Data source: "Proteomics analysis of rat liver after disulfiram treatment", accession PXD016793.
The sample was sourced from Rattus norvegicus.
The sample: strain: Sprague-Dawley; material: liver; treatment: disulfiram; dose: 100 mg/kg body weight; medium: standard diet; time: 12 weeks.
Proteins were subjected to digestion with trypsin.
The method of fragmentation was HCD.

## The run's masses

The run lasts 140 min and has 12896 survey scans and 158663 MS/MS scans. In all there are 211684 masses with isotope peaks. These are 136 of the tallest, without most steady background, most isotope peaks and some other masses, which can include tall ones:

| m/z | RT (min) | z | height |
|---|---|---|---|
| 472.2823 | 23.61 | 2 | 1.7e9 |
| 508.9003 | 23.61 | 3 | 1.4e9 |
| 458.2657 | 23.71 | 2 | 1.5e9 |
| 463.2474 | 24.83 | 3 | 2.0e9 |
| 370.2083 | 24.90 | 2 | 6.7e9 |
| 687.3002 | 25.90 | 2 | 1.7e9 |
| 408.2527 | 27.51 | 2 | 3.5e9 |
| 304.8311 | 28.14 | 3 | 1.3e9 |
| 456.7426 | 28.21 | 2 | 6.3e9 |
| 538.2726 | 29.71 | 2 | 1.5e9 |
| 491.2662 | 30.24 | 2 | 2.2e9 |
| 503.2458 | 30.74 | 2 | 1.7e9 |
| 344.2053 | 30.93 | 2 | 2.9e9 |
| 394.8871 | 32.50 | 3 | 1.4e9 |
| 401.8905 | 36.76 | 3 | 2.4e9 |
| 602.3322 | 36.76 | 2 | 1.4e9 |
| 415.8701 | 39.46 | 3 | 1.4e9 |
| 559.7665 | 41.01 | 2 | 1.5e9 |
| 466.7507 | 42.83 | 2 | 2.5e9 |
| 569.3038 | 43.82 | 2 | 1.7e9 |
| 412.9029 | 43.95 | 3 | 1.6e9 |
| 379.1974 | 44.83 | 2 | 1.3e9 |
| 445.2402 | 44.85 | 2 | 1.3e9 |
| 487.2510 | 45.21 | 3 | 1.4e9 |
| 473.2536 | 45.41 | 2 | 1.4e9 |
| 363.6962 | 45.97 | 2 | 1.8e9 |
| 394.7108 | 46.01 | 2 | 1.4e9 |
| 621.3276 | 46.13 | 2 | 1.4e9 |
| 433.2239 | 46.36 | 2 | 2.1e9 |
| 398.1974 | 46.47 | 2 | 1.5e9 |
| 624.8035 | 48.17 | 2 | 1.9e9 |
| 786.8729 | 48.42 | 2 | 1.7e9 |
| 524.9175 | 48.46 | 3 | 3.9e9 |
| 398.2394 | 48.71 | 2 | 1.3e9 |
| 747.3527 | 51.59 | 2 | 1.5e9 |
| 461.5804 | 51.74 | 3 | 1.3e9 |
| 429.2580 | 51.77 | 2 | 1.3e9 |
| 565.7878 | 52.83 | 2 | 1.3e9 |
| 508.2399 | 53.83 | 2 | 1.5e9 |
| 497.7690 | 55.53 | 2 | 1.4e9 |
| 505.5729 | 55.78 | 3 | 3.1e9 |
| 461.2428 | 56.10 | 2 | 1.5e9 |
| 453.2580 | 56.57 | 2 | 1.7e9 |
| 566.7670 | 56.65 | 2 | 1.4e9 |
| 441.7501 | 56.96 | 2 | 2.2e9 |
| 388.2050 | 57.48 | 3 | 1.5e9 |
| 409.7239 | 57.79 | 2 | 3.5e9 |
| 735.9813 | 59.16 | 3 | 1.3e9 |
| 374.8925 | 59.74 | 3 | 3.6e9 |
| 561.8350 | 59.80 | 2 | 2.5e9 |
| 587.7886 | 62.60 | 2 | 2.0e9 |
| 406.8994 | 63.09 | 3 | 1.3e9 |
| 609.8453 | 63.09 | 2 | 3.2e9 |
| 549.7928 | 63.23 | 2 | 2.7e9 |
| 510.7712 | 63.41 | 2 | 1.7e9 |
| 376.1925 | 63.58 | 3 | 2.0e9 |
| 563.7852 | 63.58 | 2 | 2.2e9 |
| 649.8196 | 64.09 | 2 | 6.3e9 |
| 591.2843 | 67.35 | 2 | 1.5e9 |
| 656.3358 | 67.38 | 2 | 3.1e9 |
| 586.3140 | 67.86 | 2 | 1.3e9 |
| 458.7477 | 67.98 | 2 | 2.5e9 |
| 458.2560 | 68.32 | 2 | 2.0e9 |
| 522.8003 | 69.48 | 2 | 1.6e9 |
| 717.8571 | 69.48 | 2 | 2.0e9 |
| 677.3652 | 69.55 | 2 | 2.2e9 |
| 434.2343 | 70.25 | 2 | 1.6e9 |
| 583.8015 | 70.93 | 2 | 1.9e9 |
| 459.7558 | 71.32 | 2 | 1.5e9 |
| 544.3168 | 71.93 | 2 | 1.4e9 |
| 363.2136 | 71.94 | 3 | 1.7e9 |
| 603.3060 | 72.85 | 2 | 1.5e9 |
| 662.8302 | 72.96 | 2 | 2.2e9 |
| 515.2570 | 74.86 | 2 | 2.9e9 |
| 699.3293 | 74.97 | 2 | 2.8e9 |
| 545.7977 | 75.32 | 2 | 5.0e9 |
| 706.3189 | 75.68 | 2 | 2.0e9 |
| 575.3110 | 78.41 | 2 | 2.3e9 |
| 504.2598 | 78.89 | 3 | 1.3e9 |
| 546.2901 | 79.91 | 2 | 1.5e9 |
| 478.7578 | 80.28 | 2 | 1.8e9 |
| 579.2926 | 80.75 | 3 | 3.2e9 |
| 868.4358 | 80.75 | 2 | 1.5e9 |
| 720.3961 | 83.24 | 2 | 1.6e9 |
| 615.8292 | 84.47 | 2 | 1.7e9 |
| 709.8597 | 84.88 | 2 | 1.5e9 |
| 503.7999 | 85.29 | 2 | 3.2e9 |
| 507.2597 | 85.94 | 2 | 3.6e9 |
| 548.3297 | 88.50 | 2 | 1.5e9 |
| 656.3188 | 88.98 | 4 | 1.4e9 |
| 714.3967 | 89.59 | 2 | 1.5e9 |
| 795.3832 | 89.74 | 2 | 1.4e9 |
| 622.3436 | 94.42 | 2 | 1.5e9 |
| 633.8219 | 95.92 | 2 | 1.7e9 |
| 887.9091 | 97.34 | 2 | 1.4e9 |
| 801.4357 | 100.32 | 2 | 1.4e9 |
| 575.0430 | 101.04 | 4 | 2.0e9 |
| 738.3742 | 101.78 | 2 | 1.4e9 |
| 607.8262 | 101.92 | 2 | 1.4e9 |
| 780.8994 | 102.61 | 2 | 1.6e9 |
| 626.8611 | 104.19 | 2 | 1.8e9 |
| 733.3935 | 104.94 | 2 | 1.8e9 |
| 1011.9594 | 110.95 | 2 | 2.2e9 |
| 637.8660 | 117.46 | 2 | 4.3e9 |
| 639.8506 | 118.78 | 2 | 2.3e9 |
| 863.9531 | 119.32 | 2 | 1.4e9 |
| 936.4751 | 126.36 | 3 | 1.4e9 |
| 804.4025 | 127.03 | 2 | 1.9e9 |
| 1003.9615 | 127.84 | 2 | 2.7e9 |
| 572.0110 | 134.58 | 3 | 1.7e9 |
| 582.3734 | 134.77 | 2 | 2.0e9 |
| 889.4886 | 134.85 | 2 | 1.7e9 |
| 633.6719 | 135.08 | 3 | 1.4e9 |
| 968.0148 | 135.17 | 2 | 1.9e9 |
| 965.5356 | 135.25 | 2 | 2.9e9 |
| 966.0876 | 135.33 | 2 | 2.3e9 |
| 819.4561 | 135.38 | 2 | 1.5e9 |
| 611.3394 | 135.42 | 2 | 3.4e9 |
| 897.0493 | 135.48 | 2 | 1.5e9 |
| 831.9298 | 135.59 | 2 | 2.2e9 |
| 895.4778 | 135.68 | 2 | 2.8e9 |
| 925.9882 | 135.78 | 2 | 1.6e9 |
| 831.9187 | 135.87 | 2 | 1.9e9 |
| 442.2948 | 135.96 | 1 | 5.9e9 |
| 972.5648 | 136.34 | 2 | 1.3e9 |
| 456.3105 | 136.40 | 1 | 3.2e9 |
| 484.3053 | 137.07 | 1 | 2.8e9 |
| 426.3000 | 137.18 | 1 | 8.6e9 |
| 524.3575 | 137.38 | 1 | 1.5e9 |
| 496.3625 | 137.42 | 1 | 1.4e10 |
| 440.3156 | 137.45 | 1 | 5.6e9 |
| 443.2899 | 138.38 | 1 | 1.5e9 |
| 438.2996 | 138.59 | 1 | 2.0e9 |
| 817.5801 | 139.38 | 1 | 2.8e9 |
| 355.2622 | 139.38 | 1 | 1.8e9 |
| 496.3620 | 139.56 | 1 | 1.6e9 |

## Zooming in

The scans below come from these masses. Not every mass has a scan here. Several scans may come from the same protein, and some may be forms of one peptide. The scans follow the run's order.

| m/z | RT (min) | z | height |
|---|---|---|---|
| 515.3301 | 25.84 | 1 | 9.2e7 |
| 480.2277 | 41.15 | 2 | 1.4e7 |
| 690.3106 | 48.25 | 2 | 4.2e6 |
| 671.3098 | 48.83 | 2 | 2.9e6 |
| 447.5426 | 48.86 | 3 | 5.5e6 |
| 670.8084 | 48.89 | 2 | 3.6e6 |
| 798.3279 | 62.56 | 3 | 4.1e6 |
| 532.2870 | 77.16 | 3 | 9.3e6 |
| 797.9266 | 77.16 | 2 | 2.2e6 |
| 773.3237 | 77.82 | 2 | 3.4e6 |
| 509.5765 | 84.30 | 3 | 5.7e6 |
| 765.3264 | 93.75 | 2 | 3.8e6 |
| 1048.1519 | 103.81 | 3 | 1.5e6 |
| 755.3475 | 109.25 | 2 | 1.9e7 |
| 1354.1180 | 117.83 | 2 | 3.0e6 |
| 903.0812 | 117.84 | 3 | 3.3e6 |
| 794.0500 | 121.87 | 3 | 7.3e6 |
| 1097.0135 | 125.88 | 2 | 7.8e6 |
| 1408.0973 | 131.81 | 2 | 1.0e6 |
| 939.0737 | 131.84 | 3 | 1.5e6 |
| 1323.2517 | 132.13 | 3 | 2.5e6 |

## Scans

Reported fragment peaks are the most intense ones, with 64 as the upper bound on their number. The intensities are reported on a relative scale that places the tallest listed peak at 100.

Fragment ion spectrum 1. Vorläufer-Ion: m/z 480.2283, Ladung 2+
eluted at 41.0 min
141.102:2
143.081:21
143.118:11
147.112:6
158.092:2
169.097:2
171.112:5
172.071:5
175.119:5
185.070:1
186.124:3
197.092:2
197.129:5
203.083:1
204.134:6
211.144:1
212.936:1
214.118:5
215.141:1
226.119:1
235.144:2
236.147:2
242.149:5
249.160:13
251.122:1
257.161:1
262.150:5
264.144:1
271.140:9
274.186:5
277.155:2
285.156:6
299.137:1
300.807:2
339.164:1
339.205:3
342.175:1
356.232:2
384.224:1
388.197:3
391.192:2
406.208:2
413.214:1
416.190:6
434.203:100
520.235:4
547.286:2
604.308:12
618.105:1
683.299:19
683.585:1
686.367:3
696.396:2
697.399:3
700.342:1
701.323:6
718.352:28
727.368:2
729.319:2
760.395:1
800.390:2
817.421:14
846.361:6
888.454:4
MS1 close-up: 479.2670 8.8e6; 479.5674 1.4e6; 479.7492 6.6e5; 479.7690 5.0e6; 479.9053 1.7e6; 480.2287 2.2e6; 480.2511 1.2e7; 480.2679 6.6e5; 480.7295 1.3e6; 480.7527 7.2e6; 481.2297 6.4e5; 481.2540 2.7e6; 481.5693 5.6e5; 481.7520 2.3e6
Peptide call: LYYEESR, confident
Identified fragments: 158.09 is y1-NH3, 175.12 is y1, 249.16 is a2, 262.15 is y2, 277.16 is b2, 391.19 is y3, 520.24 is y4, 683.30 is y5, 846.36 is y6

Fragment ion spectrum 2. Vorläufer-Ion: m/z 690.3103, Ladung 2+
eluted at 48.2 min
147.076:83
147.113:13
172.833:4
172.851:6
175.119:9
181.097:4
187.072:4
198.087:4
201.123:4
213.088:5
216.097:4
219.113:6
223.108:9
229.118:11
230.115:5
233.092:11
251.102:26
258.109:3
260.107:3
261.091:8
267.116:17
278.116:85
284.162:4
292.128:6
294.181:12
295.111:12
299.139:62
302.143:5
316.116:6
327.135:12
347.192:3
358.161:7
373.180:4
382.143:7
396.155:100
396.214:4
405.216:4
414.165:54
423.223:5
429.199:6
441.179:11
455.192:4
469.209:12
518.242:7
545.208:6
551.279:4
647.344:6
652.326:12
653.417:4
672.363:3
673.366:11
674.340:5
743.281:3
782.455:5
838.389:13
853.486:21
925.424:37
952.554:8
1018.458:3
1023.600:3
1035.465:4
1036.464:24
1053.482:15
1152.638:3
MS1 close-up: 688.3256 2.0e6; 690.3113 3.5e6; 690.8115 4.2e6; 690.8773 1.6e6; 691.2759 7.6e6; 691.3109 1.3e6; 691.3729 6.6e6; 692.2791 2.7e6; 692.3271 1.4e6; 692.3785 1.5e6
Peptide call: YYQSGETQEFK, confident
Identified fragments: 147.11 is y1, 294.18 is y2, 299.14 is a2, 327.14 is b2, 405.22 is y3-H2O, 423.22 is y3, 455.19 is b3, 518.24 is y9-H2O++, 551.28 is y4, 652.33 is y5, 838.39 is y7, 925.42 is y8, 1035.47 is y9-H2O, 1036.46 is y9-NH3, 1053.48 is y9

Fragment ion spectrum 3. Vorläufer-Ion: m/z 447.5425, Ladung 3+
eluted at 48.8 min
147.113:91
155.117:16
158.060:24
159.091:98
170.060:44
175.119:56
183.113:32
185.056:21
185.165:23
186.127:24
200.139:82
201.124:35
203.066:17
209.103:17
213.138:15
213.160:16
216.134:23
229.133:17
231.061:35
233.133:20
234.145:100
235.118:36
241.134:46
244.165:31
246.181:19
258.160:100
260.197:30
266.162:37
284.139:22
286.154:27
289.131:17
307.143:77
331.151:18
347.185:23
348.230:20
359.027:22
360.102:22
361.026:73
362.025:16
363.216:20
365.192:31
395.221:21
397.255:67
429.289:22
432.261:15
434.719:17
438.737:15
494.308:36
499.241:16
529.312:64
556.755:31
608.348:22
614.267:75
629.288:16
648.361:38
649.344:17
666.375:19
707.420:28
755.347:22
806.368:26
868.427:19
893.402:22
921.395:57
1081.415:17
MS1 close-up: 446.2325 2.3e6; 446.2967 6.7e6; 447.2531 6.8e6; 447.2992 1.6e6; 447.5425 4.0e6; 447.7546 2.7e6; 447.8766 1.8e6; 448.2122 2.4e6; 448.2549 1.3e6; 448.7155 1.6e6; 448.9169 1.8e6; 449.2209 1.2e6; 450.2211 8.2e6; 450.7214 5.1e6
Peptide call: IDDEIRYEC(cam)K, confident
Identified fragments: 147.11 is y1, 201.12 is a2, 289.13 is y2-H2O, 307.14 is y2, 434.72 is y6++, 499.24 is y7++, 556.76 is y8++, 614.27 is y9++, 755.35 is y5, 868.43 is y6
Another precursor seems to contribute: NIHPWVK (2+), giving 246.18 is y2, 365.19 is b3, 432.26 is y3, 529.31 is y4, 666.38 is y5

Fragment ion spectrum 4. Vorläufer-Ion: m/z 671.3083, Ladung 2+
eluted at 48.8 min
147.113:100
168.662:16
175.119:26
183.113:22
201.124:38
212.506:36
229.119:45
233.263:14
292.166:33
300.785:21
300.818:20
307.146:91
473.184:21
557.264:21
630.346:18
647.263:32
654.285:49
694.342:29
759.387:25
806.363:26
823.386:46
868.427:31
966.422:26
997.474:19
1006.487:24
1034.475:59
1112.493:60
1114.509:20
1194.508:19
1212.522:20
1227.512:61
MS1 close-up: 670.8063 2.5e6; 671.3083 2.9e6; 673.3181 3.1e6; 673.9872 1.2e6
Peptide call: IDDEIRYEC(cam)K isolated at M+1, probable
Identified fragments: 147.11 is y1, 201.12 is a2, 229.12 is b2, 307.15 is y2, 473.18 is b4, 868.43 is y6, 997.47 is y7, 1034.48 is b8, 1112.49 is y8, 1194.51 is b9, 1227.51 is y9

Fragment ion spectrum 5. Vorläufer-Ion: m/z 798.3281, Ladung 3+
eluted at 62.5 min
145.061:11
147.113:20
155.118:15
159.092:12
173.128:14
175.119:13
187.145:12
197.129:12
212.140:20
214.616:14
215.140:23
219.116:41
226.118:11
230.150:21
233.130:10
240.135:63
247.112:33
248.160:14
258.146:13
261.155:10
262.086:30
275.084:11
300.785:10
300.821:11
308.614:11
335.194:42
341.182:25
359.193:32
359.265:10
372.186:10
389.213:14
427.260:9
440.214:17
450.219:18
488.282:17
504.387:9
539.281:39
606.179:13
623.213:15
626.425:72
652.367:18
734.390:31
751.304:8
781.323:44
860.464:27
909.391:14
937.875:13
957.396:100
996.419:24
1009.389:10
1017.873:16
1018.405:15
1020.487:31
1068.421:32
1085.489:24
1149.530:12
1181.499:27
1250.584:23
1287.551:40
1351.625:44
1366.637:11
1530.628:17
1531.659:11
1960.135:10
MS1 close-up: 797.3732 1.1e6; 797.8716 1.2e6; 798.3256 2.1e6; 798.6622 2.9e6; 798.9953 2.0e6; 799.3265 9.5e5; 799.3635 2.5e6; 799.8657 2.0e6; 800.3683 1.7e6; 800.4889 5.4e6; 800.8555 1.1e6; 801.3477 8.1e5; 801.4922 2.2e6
Peptide call: GSITC(cam)NDDGWSDKPSC(cam)YDSTK, confident
Identified fragments: 145.06 is b2, 147.11 is y1, 159.09 is y3-H2O++, 230.15 is a3, 240.14 is b3-H2O, 248.16 is y2, 258.15 is b3, 335.19 is y3, 341.18 is b4-H2O, 359.19 is b4, 450.22 is y4, 623.21 is internal PSC(cam)YD, 937.88 is y16++, 957.40 is y8, 1009.39 is y17-NH3++, 1068.42 is y18++, 1085.49 is y9, 1287.55 is y11

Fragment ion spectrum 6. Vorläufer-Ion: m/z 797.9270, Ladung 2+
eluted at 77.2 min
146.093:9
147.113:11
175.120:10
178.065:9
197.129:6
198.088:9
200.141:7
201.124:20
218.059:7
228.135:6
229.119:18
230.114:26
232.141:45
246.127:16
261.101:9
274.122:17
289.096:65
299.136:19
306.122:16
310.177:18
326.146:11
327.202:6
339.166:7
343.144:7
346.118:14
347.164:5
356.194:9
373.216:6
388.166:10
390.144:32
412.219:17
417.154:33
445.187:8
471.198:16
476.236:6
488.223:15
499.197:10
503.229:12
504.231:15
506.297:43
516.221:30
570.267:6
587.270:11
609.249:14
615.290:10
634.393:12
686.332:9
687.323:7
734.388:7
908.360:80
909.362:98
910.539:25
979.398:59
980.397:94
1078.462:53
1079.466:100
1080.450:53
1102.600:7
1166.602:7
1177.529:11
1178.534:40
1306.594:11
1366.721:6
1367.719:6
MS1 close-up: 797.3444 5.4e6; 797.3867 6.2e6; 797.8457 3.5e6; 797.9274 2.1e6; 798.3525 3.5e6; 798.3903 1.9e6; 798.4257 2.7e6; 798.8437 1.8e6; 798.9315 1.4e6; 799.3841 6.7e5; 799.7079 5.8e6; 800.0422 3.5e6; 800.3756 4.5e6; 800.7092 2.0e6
Peptide call: VENGDGIYLKPVYK, probable
Identified fragments: 147.11 is y1, 201.12 is a2, 229.12 is b2, 310.18 is y2, 506.30 is y4, 634.39 is y5, 910.54 is y7
Another precursor seems to contribute: AGC(cam)QVVAPSDMMDGR (2+), giving 175.12 is y1, 232.14 is y2, 289.10 is b3, 417.15 is b4, 516.22 is b5, 609.25 is y5, 615.29 is b6, 686.33 is b7, 908.36 is y8, 979.40 is y9, 1078.46 is y10, 1177.53 is y11

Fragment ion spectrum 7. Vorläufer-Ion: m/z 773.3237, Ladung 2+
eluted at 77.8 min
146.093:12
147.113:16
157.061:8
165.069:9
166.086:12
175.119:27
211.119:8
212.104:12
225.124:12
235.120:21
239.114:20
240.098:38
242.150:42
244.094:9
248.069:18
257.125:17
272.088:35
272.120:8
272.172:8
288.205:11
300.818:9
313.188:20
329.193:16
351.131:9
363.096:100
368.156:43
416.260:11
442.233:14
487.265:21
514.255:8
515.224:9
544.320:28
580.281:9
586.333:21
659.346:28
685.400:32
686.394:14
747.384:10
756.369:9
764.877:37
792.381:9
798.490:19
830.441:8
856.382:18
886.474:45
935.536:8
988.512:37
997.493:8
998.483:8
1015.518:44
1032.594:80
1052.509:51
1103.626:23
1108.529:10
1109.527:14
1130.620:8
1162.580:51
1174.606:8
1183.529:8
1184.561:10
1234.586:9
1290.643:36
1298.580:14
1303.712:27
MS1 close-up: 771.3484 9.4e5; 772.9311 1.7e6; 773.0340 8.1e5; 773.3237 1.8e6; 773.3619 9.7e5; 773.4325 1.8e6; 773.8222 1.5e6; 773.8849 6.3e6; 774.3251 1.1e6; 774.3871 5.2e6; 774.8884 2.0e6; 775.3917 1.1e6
Peptide call: SC(cam)DMPVFENAM(ox)TK, confident
Identified fragments: 147.11 is y1, 248.07 is b2, 363.10 is b3, 580.28 is y5, 856.38 is y7, 988.51 is y9-CH4SO, 1052.51 is y9, 1183.53 is y10, 1298.58 is y11
Another precursor seems to contribute: LQAEAPHIVVGTPGR (2+), giving 175.12 is y1, 242.15 is b2, 313.19 is b3, 329.19 is y3, 442.23 is b4, 487.27 is y5, 586.33 is y6, 685.40 is y7, 935.54 is y9, 1032.59 is y10, 1103.63 is y11, 1303.71 is y13

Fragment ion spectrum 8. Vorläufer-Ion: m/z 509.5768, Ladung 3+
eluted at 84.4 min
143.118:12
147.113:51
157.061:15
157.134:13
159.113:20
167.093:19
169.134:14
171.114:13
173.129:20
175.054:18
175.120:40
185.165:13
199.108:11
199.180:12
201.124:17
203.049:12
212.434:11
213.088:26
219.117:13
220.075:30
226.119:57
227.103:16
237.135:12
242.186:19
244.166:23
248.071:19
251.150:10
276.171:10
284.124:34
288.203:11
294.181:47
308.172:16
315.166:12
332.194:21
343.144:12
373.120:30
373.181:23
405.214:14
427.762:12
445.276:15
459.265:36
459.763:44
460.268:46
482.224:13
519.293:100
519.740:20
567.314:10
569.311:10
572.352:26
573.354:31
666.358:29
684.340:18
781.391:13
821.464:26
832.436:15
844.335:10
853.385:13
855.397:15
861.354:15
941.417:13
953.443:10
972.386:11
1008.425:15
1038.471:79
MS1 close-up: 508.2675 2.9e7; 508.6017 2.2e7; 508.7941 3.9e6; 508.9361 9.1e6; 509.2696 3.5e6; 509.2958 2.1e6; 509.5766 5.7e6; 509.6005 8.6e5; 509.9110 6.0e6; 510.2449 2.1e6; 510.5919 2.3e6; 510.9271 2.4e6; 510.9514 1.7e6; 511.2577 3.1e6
Peptide call: C(cam)SLKPC(cam)DFPQFK, confident
Identified fragments: 147.11 is y1, 220.08 is a2, 248.07 is b2, 276.17 is y2-H2O, 294.18 is y2, 343.14 is b3-H2O, 373.12 is internal PC(cam)D, 405.21 is y3-NH3, 519.29 is y4, 519.74 is y8++, 666.36 is y5, 781.39 is y6, 844.34 is b7-NH3, 861.35 is b7, 941.42 is y7, 1008.43 is b8, 1038.47 is y8

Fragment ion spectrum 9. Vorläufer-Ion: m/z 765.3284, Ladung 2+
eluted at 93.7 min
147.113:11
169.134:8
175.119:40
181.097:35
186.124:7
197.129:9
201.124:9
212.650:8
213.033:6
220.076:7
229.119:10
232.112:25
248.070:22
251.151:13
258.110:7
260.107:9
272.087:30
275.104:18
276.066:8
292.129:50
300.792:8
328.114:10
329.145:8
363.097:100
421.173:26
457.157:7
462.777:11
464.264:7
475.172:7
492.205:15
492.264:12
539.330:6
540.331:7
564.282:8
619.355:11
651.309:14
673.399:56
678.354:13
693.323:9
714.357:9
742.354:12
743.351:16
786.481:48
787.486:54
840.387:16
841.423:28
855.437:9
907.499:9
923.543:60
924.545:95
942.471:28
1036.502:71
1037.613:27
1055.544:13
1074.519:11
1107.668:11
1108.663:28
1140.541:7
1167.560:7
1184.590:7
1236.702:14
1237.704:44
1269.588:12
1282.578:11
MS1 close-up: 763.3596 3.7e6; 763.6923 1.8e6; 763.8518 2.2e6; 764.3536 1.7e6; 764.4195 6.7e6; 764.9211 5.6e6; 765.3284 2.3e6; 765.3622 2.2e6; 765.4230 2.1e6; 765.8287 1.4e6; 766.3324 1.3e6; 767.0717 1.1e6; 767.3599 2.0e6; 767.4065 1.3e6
Relative to scan 7, the neutral mass is about 15.99 Da lighter. The peaks in common include scan 7's b2, b3 and y1. Moved by the same mass: scan 7's y5 to 564.28, y7 to 840.39, y9 to 1036.50, y10 to 1167.56, y11 to 1282.58.
Peptide call: SC(cam)DMPVFENAMTK, confident
Identified fragments: 147.11 is y1, 220.08 is a2, 248.07 is b2, 363.10 is b3, 564.28 is y5, 693.32 is y6, 840.39 is y7, 1036.50 is y9, 1167.56 is y10, 1282.58 is y11
Another precursor seems to contribute: YQEALHLGSQLLR (2+), giving 175.12 is y1, 292.13 is b2, 421.17 is b3, 492.21 is b4, 673.40 is y6, 742.35 is b6, 786.48 is y7, 855.44 is b7, 923.54 is y8, 1107.67 is y10, 1236.70 is y11

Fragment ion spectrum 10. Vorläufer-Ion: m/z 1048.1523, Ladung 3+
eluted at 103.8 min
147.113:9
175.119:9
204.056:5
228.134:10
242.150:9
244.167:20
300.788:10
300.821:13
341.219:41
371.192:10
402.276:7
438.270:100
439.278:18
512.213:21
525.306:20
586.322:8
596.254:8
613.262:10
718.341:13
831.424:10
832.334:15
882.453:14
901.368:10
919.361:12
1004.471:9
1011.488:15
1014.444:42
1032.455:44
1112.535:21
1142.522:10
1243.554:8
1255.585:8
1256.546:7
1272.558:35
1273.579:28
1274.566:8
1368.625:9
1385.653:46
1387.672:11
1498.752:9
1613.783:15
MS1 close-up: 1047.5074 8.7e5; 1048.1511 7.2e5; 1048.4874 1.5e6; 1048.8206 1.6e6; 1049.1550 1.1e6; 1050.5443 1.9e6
Peptide call: VQC(cam)HSGYSLPNGQDTILC(cam)TENGWSPPPK, confident
Identified fragments: 147.11 is y1, 228.13 is b2, 244.17 is y2, 341.22 is y3, 438.27 is y4, 512.21 is internal PNGQD, 525.31 is y5, 832.33 is b7, 882.45 is y8, 901.37 is b8-H2O, 919.36 is b8, 1011.49 is y9, 1014.44 is b9-H2O, 1032.46 is b9, 1112.54 is y10, 1243.55 is b11, 1272.56 is y11, 1368.63 is y12-NH3, 1385.65 is y12, 1498.75 is y13

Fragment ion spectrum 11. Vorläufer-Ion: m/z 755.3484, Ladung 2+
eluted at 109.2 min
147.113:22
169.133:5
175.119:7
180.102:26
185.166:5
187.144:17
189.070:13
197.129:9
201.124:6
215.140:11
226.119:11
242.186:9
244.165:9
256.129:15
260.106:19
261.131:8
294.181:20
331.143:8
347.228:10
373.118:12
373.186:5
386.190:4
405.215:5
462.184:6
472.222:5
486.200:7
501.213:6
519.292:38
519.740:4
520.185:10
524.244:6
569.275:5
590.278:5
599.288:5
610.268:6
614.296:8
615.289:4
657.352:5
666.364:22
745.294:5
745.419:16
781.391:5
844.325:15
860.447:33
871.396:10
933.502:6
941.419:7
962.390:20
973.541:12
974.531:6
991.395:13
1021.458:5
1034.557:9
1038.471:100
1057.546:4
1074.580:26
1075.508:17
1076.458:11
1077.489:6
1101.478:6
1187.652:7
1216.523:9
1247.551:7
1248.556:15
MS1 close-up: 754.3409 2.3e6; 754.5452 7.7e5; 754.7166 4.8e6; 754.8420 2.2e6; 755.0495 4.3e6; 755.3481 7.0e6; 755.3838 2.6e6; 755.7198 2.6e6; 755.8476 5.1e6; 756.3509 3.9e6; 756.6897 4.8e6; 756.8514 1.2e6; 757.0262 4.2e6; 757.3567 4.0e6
Compared with scan 8, this peptide measures about 17.03 Da lighter. Shared peaks include scan 8's y1, y2, y4, y5, y6, y7, y8 and y8++. Moved by the same mass: that scan's b7 to 844.33, b8 to 991.40.
Peptide call: C(pyrocam)SLKPC(cam)DFPQFK, likely
Identified fragments: 147.11 is y1, 294.18 is y2, 373.12 is internal PC(cam)D, 373.19 is internal FPQ, 405.22 is y3-NH3, 472.22 is b4, 501.21 is internal KPC(cam)D, 519.29 is y4, 519.74 is y8++, 520.19 is internal PC(cam)DF, 569.28 is b5, 666.36 is y5, 745.29 is internal PC(cam)DFPQ, 781.39 is y6, 844.33 is b7, 941.42 is y7, 991.40 is b8, 1038.47 is y8, 1216.52 is b10

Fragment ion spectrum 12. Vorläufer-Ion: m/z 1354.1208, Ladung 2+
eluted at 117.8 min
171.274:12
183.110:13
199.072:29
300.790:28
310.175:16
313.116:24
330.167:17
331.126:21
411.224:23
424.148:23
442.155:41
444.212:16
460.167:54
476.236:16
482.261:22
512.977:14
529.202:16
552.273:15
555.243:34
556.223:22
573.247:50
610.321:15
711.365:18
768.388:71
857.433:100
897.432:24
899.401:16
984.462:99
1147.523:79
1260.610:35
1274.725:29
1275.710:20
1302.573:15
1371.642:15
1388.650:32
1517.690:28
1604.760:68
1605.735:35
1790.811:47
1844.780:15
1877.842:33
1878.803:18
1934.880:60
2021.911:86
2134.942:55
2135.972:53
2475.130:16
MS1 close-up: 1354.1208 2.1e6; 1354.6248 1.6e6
Peptide call: ENSEILSGSWSEQLYSEGTQATYK, confident
Identified fragments: 310.18 is y2, 313.12 is b3-H2O, 330.17 is internal SEI, 331.13 is b3, 411.22 is y3, 442.16 is b4-H2O, 460.17 is b4, 482.26 is y4, 555.24 is b5-H2O, 556.22 is b5-NH3, 573.25 is b5, 610.32 is y5, 711.37 is y6, 768.39 is y7, 897.43 is y8, 899.40 is b9-H2O, 984.46 is y9, 1147.52 is y10, 1260.61 is y11, 1371.64 is y12-NH3, 1388.65 is y12, 1517.69 is y13, 1604.76 is y14, 1790.81 is y15, 1877.84 is y16, 1934.88 is y17, 2021.91 is y18

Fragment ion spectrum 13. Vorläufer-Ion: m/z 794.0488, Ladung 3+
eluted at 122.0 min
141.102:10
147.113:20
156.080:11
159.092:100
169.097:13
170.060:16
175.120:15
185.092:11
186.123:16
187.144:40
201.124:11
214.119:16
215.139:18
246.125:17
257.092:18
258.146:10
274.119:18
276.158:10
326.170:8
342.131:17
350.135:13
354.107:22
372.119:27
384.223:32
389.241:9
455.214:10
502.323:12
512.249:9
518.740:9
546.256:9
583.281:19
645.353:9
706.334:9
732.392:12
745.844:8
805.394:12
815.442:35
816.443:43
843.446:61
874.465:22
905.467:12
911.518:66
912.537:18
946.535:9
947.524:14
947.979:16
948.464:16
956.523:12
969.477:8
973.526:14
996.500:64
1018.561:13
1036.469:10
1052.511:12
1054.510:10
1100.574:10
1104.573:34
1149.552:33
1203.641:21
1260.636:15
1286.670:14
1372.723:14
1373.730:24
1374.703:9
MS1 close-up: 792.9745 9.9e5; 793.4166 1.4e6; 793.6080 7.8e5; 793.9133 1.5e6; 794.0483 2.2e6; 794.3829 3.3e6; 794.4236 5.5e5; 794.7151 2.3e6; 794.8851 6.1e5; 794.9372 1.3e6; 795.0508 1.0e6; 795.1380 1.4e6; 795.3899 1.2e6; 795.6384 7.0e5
Peptide call: WSDPPTC(cam)LHAC(cam)VIPEDILEK, confident
Identified fragments: 147.11 is y1, 159.09 is imm(W), 246.13 is a2, 258.15 is y2-H2O, 274.12 is b2, 276.16 is y2, 342.13 is internal PED, 389.24 is y3, 455.21 is internal IPED, 502.32 is y4, 706.33 is internal PPTC(cam)LH, 843.45 is y7, 947.98 is y16++, 956.52 is y8, 996.50 is y17++, 1286.67 is y11

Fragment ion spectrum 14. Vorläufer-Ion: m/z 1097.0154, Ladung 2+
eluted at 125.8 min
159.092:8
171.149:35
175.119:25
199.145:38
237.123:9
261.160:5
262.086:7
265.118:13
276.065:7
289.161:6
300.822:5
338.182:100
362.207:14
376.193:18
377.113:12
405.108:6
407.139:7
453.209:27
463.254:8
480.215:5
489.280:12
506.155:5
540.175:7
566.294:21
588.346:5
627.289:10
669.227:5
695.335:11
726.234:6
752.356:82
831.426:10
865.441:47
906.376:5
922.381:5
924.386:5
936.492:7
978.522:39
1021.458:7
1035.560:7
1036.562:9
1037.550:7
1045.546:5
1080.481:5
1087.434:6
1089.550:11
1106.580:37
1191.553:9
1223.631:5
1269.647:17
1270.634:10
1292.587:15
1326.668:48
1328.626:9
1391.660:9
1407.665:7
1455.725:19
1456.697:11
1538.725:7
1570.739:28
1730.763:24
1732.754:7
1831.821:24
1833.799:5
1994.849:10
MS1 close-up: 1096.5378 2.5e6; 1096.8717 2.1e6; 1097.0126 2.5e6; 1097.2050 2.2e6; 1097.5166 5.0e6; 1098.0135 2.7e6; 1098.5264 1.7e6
Peptide call: VVYTC(cam)DEGYQLLGEIDYR, confident
Identified fragments: 171.15 is a2, 175.12 is y1, 199.15 is b2, 237.12 is internal YT-CO, 262.09 is internal TC(cam), 265.12 is internal YT, 276.07 is internal C(cam)D, 338.18 is y2, 362.21 is b3, 377.11 is internal TC(cam)D, 405.11 is internal C(cam)DE, 453.21 is y3, 463.25 is b4, 506.16 is internal TC(cam)DE, 540.18 is internal YTC(cam)D, 566.29 is y4, 695.34 is y5, 752.36 is y6, 865.44 is y7, 906.38 is b8-H2O, 924.39 is b8, 978.52 is y8, 1087.43 is b9, 1089.55 is y9-NH3, 1106.58 is y9, 1269.65 is y10, 1326.67 is y11, 1455.73 is y12, 1570.74 is y13, 1730.76 is y14, 1831.82 is y15

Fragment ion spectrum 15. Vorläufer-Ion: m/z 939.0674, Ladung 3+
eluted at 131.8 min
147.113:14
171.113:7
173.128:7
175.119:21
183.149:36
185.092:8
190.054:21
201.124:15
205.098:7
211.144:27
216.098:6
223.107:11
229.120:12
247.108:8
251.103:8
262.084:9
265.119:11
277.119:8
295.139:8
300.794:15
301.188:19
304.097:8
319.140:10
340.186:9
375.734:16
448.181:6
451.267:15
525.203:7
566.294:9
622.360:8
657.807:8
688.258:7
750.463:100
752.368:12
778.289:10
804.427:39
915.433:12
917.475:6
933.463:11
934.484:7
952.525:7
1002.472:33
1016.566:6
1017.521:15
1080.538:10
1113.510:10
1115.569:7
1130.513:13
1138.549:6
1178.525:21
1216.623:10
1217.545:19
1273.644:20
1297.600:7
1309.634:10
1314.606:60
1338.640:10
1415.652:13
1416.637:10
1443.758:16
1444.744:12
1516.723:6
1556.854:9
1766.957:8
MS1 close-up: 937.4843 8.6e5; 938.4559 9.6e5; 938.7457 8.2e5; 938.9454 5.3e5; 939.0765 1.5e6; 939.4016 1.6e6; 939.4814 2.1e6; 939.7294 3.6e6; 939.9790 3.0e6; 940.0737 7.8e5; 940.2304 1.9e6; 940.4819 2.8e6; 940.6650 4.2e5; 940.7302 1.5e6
Peptide call: EYSYYC(cam)DNGFTTPSQSYWDYLR, probable
Identified fragments: 175.12 is y1, 265.12 is a2, 319.14 is internal NGF, 451.27 is y3, 525.20 is b4-H2O, 566.29 is y4, 657.81 is y10++, 688.26 is b5-H2O, 752.37 is y5, 915.43 is y6, 1002.47 is y7, 1113.51 is y8-NH3, 1130.51 is y8, 1217.55 is y9, 1297.60 is y10-NH3, 1314.61 is y10, 1415.65 is y11, 1516.72 is y12

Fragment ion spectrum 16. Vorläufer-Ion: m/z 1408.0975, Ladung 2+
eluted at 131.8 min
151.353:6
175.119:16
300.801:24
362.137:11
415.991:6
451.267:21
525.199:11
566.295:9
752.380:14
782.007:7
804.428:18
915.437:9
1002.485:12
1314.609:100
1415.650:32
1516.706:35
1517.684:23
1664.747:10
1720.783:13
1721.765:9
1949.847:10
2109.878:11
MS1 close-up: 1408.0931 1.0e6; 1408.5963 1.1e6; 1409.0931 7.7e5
The same neutral mass as scan 15, in a different charge state and at about the same time. The peaks in common include that scan's y3, y4, y5, y6, y7, y10, y11 and y12.
Peptide call: EYSYYC(cam)DNGFTTPSQSYWDYLR, probable
Identified fragments: 175.12 is y1, 362.14 is b3-H2O, 451.27 is y3, 525.20 is b4-H2O, 566.30 is y4, 752.38 is y5, 915.44 is y6, 1002.49 is y7, 1314.61 is y10, 1415.65 is y11, 1516.71 is y12, 1720.78 is y14, 1949.85 is y16, 2109.88 is y17

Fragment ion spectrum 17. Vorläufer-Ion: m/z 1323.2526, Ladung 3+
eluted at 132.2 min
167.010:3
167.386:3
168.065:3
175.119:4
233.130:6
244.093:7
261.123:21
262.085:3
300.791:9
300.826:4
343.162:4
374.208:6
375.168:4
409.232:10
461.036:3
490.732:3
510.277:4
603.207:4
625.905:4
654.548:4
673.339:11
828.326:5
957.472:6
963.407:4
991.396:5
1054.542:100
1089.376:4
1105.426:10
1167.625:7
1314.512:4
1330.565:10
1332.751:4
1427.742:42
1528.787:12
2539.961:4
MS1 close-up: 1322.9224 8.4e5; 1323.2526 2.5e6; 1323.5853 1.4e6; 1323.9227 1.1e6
Peptide call: GDAVC(cam)TGSGWNPQPSC(cam)EEMTC(cam)LTPYIPNGIYTPHR isolated at M+2, probable
Identified fragments: 175.12 is y1, 233.13 is internal PY-CO, 244.09 is b3, 261.12 is internal PY, 262.09 is internal C(cam)T, 343.16 is b4, 374.21 is internal PYI, 375.17 is internal TC(cam)L, 409.23 is y3, 510.28 is y4, 603.21 is internal PSC(cam)EE, 673.34 is y5, 991.40 is b10, 1054.54 is y9, 1105.43 is b11, 1167.63 is y10, 1330.57 is b13, 1427.74 is y12, 1528.79 is y13

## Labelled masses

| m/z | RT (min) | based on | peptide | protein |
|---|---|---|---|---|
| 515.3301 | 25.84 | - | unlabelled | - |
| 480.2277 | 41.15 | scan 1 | LYYEESR | Cfh |
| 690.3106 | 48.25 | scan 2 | YYQSGETQEFK | a variant or close relative of Cfh |
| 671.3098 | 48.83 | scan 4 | IDDEIRYEC(cam)K isolated at M+1 | Cfh |
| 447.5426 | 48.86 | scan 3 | IDDEIRYEC(cam)K | Cfh |
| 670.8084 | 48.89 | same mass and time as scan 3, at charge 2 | IDDEIRYEC(cam)K | Cfh |
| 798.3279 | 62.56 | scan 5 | GSITC(cam)NDDGWSDKPSC(cam)YDSTK | a variant or close relative of Cfh |
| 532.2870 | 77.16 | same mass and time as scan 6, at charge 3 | VENGDGIYLKPVYK | Cfh |
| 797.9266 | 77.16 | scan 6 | VENGDGIYLKPVYK | Cfh |
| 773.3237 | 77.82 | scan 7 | SC(cam)DMPVFENAM(ox)TK | Cfh |
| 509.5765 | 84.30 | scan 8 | C(cam)SLKPC(cam)DFPQFK | Cfh |
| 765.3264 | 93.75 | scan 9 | SC(cam)DMPVFENAMTK | Cfh |
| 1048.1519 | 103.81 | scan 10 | VQC(cam)HSGYSLPNGQDTILC(cam)TENGWSPPPK | Cfh |
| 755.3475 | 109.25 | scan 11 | C(pyrocam)SLKPC(cam)DFPQFK (uncertain) | Cfh, if the peptide is right |
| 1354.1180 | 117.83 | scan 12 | ENSEILSGSWSEQLYSEGTQATYK | Cfh |
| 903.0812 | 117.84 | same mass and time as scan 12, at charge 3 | ENSEILSGSWSEQLYSEGTQATYK | Cfh |
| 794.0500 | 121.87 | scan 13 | WSDPPTC(cam)LHAC(cam)VIPEDILEK | a variant or close relative of Cfh |
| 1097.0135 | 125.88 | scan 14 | VVYTC(cam)DEGYQLLGEIDYR | Cfh |
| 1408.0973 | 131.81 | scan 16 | EYSYYC(cam)DNGFTTPSQSYWDYLR | Cfh |
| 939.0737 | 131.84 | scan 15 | EYSYYC(cam)DNGFTTPSQSYWDYLR | Cfh |
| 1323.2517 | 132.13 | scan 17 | GDAVC(cam)TGSGWNPQPSC(cam)EEMTC(cam)LTPYIPNGIYTPHR isolated at M+2 | Cfh |

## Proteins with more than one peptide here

- Scans 1, 2, 3, 4, 5, 6, 7, 8, 9, 10, 12, 13, 14, 15, 16 and 17: 13 peptides of Complement factor H (Cfh, Q91YB6) or of its close relatives. Scan 11 may belong here too.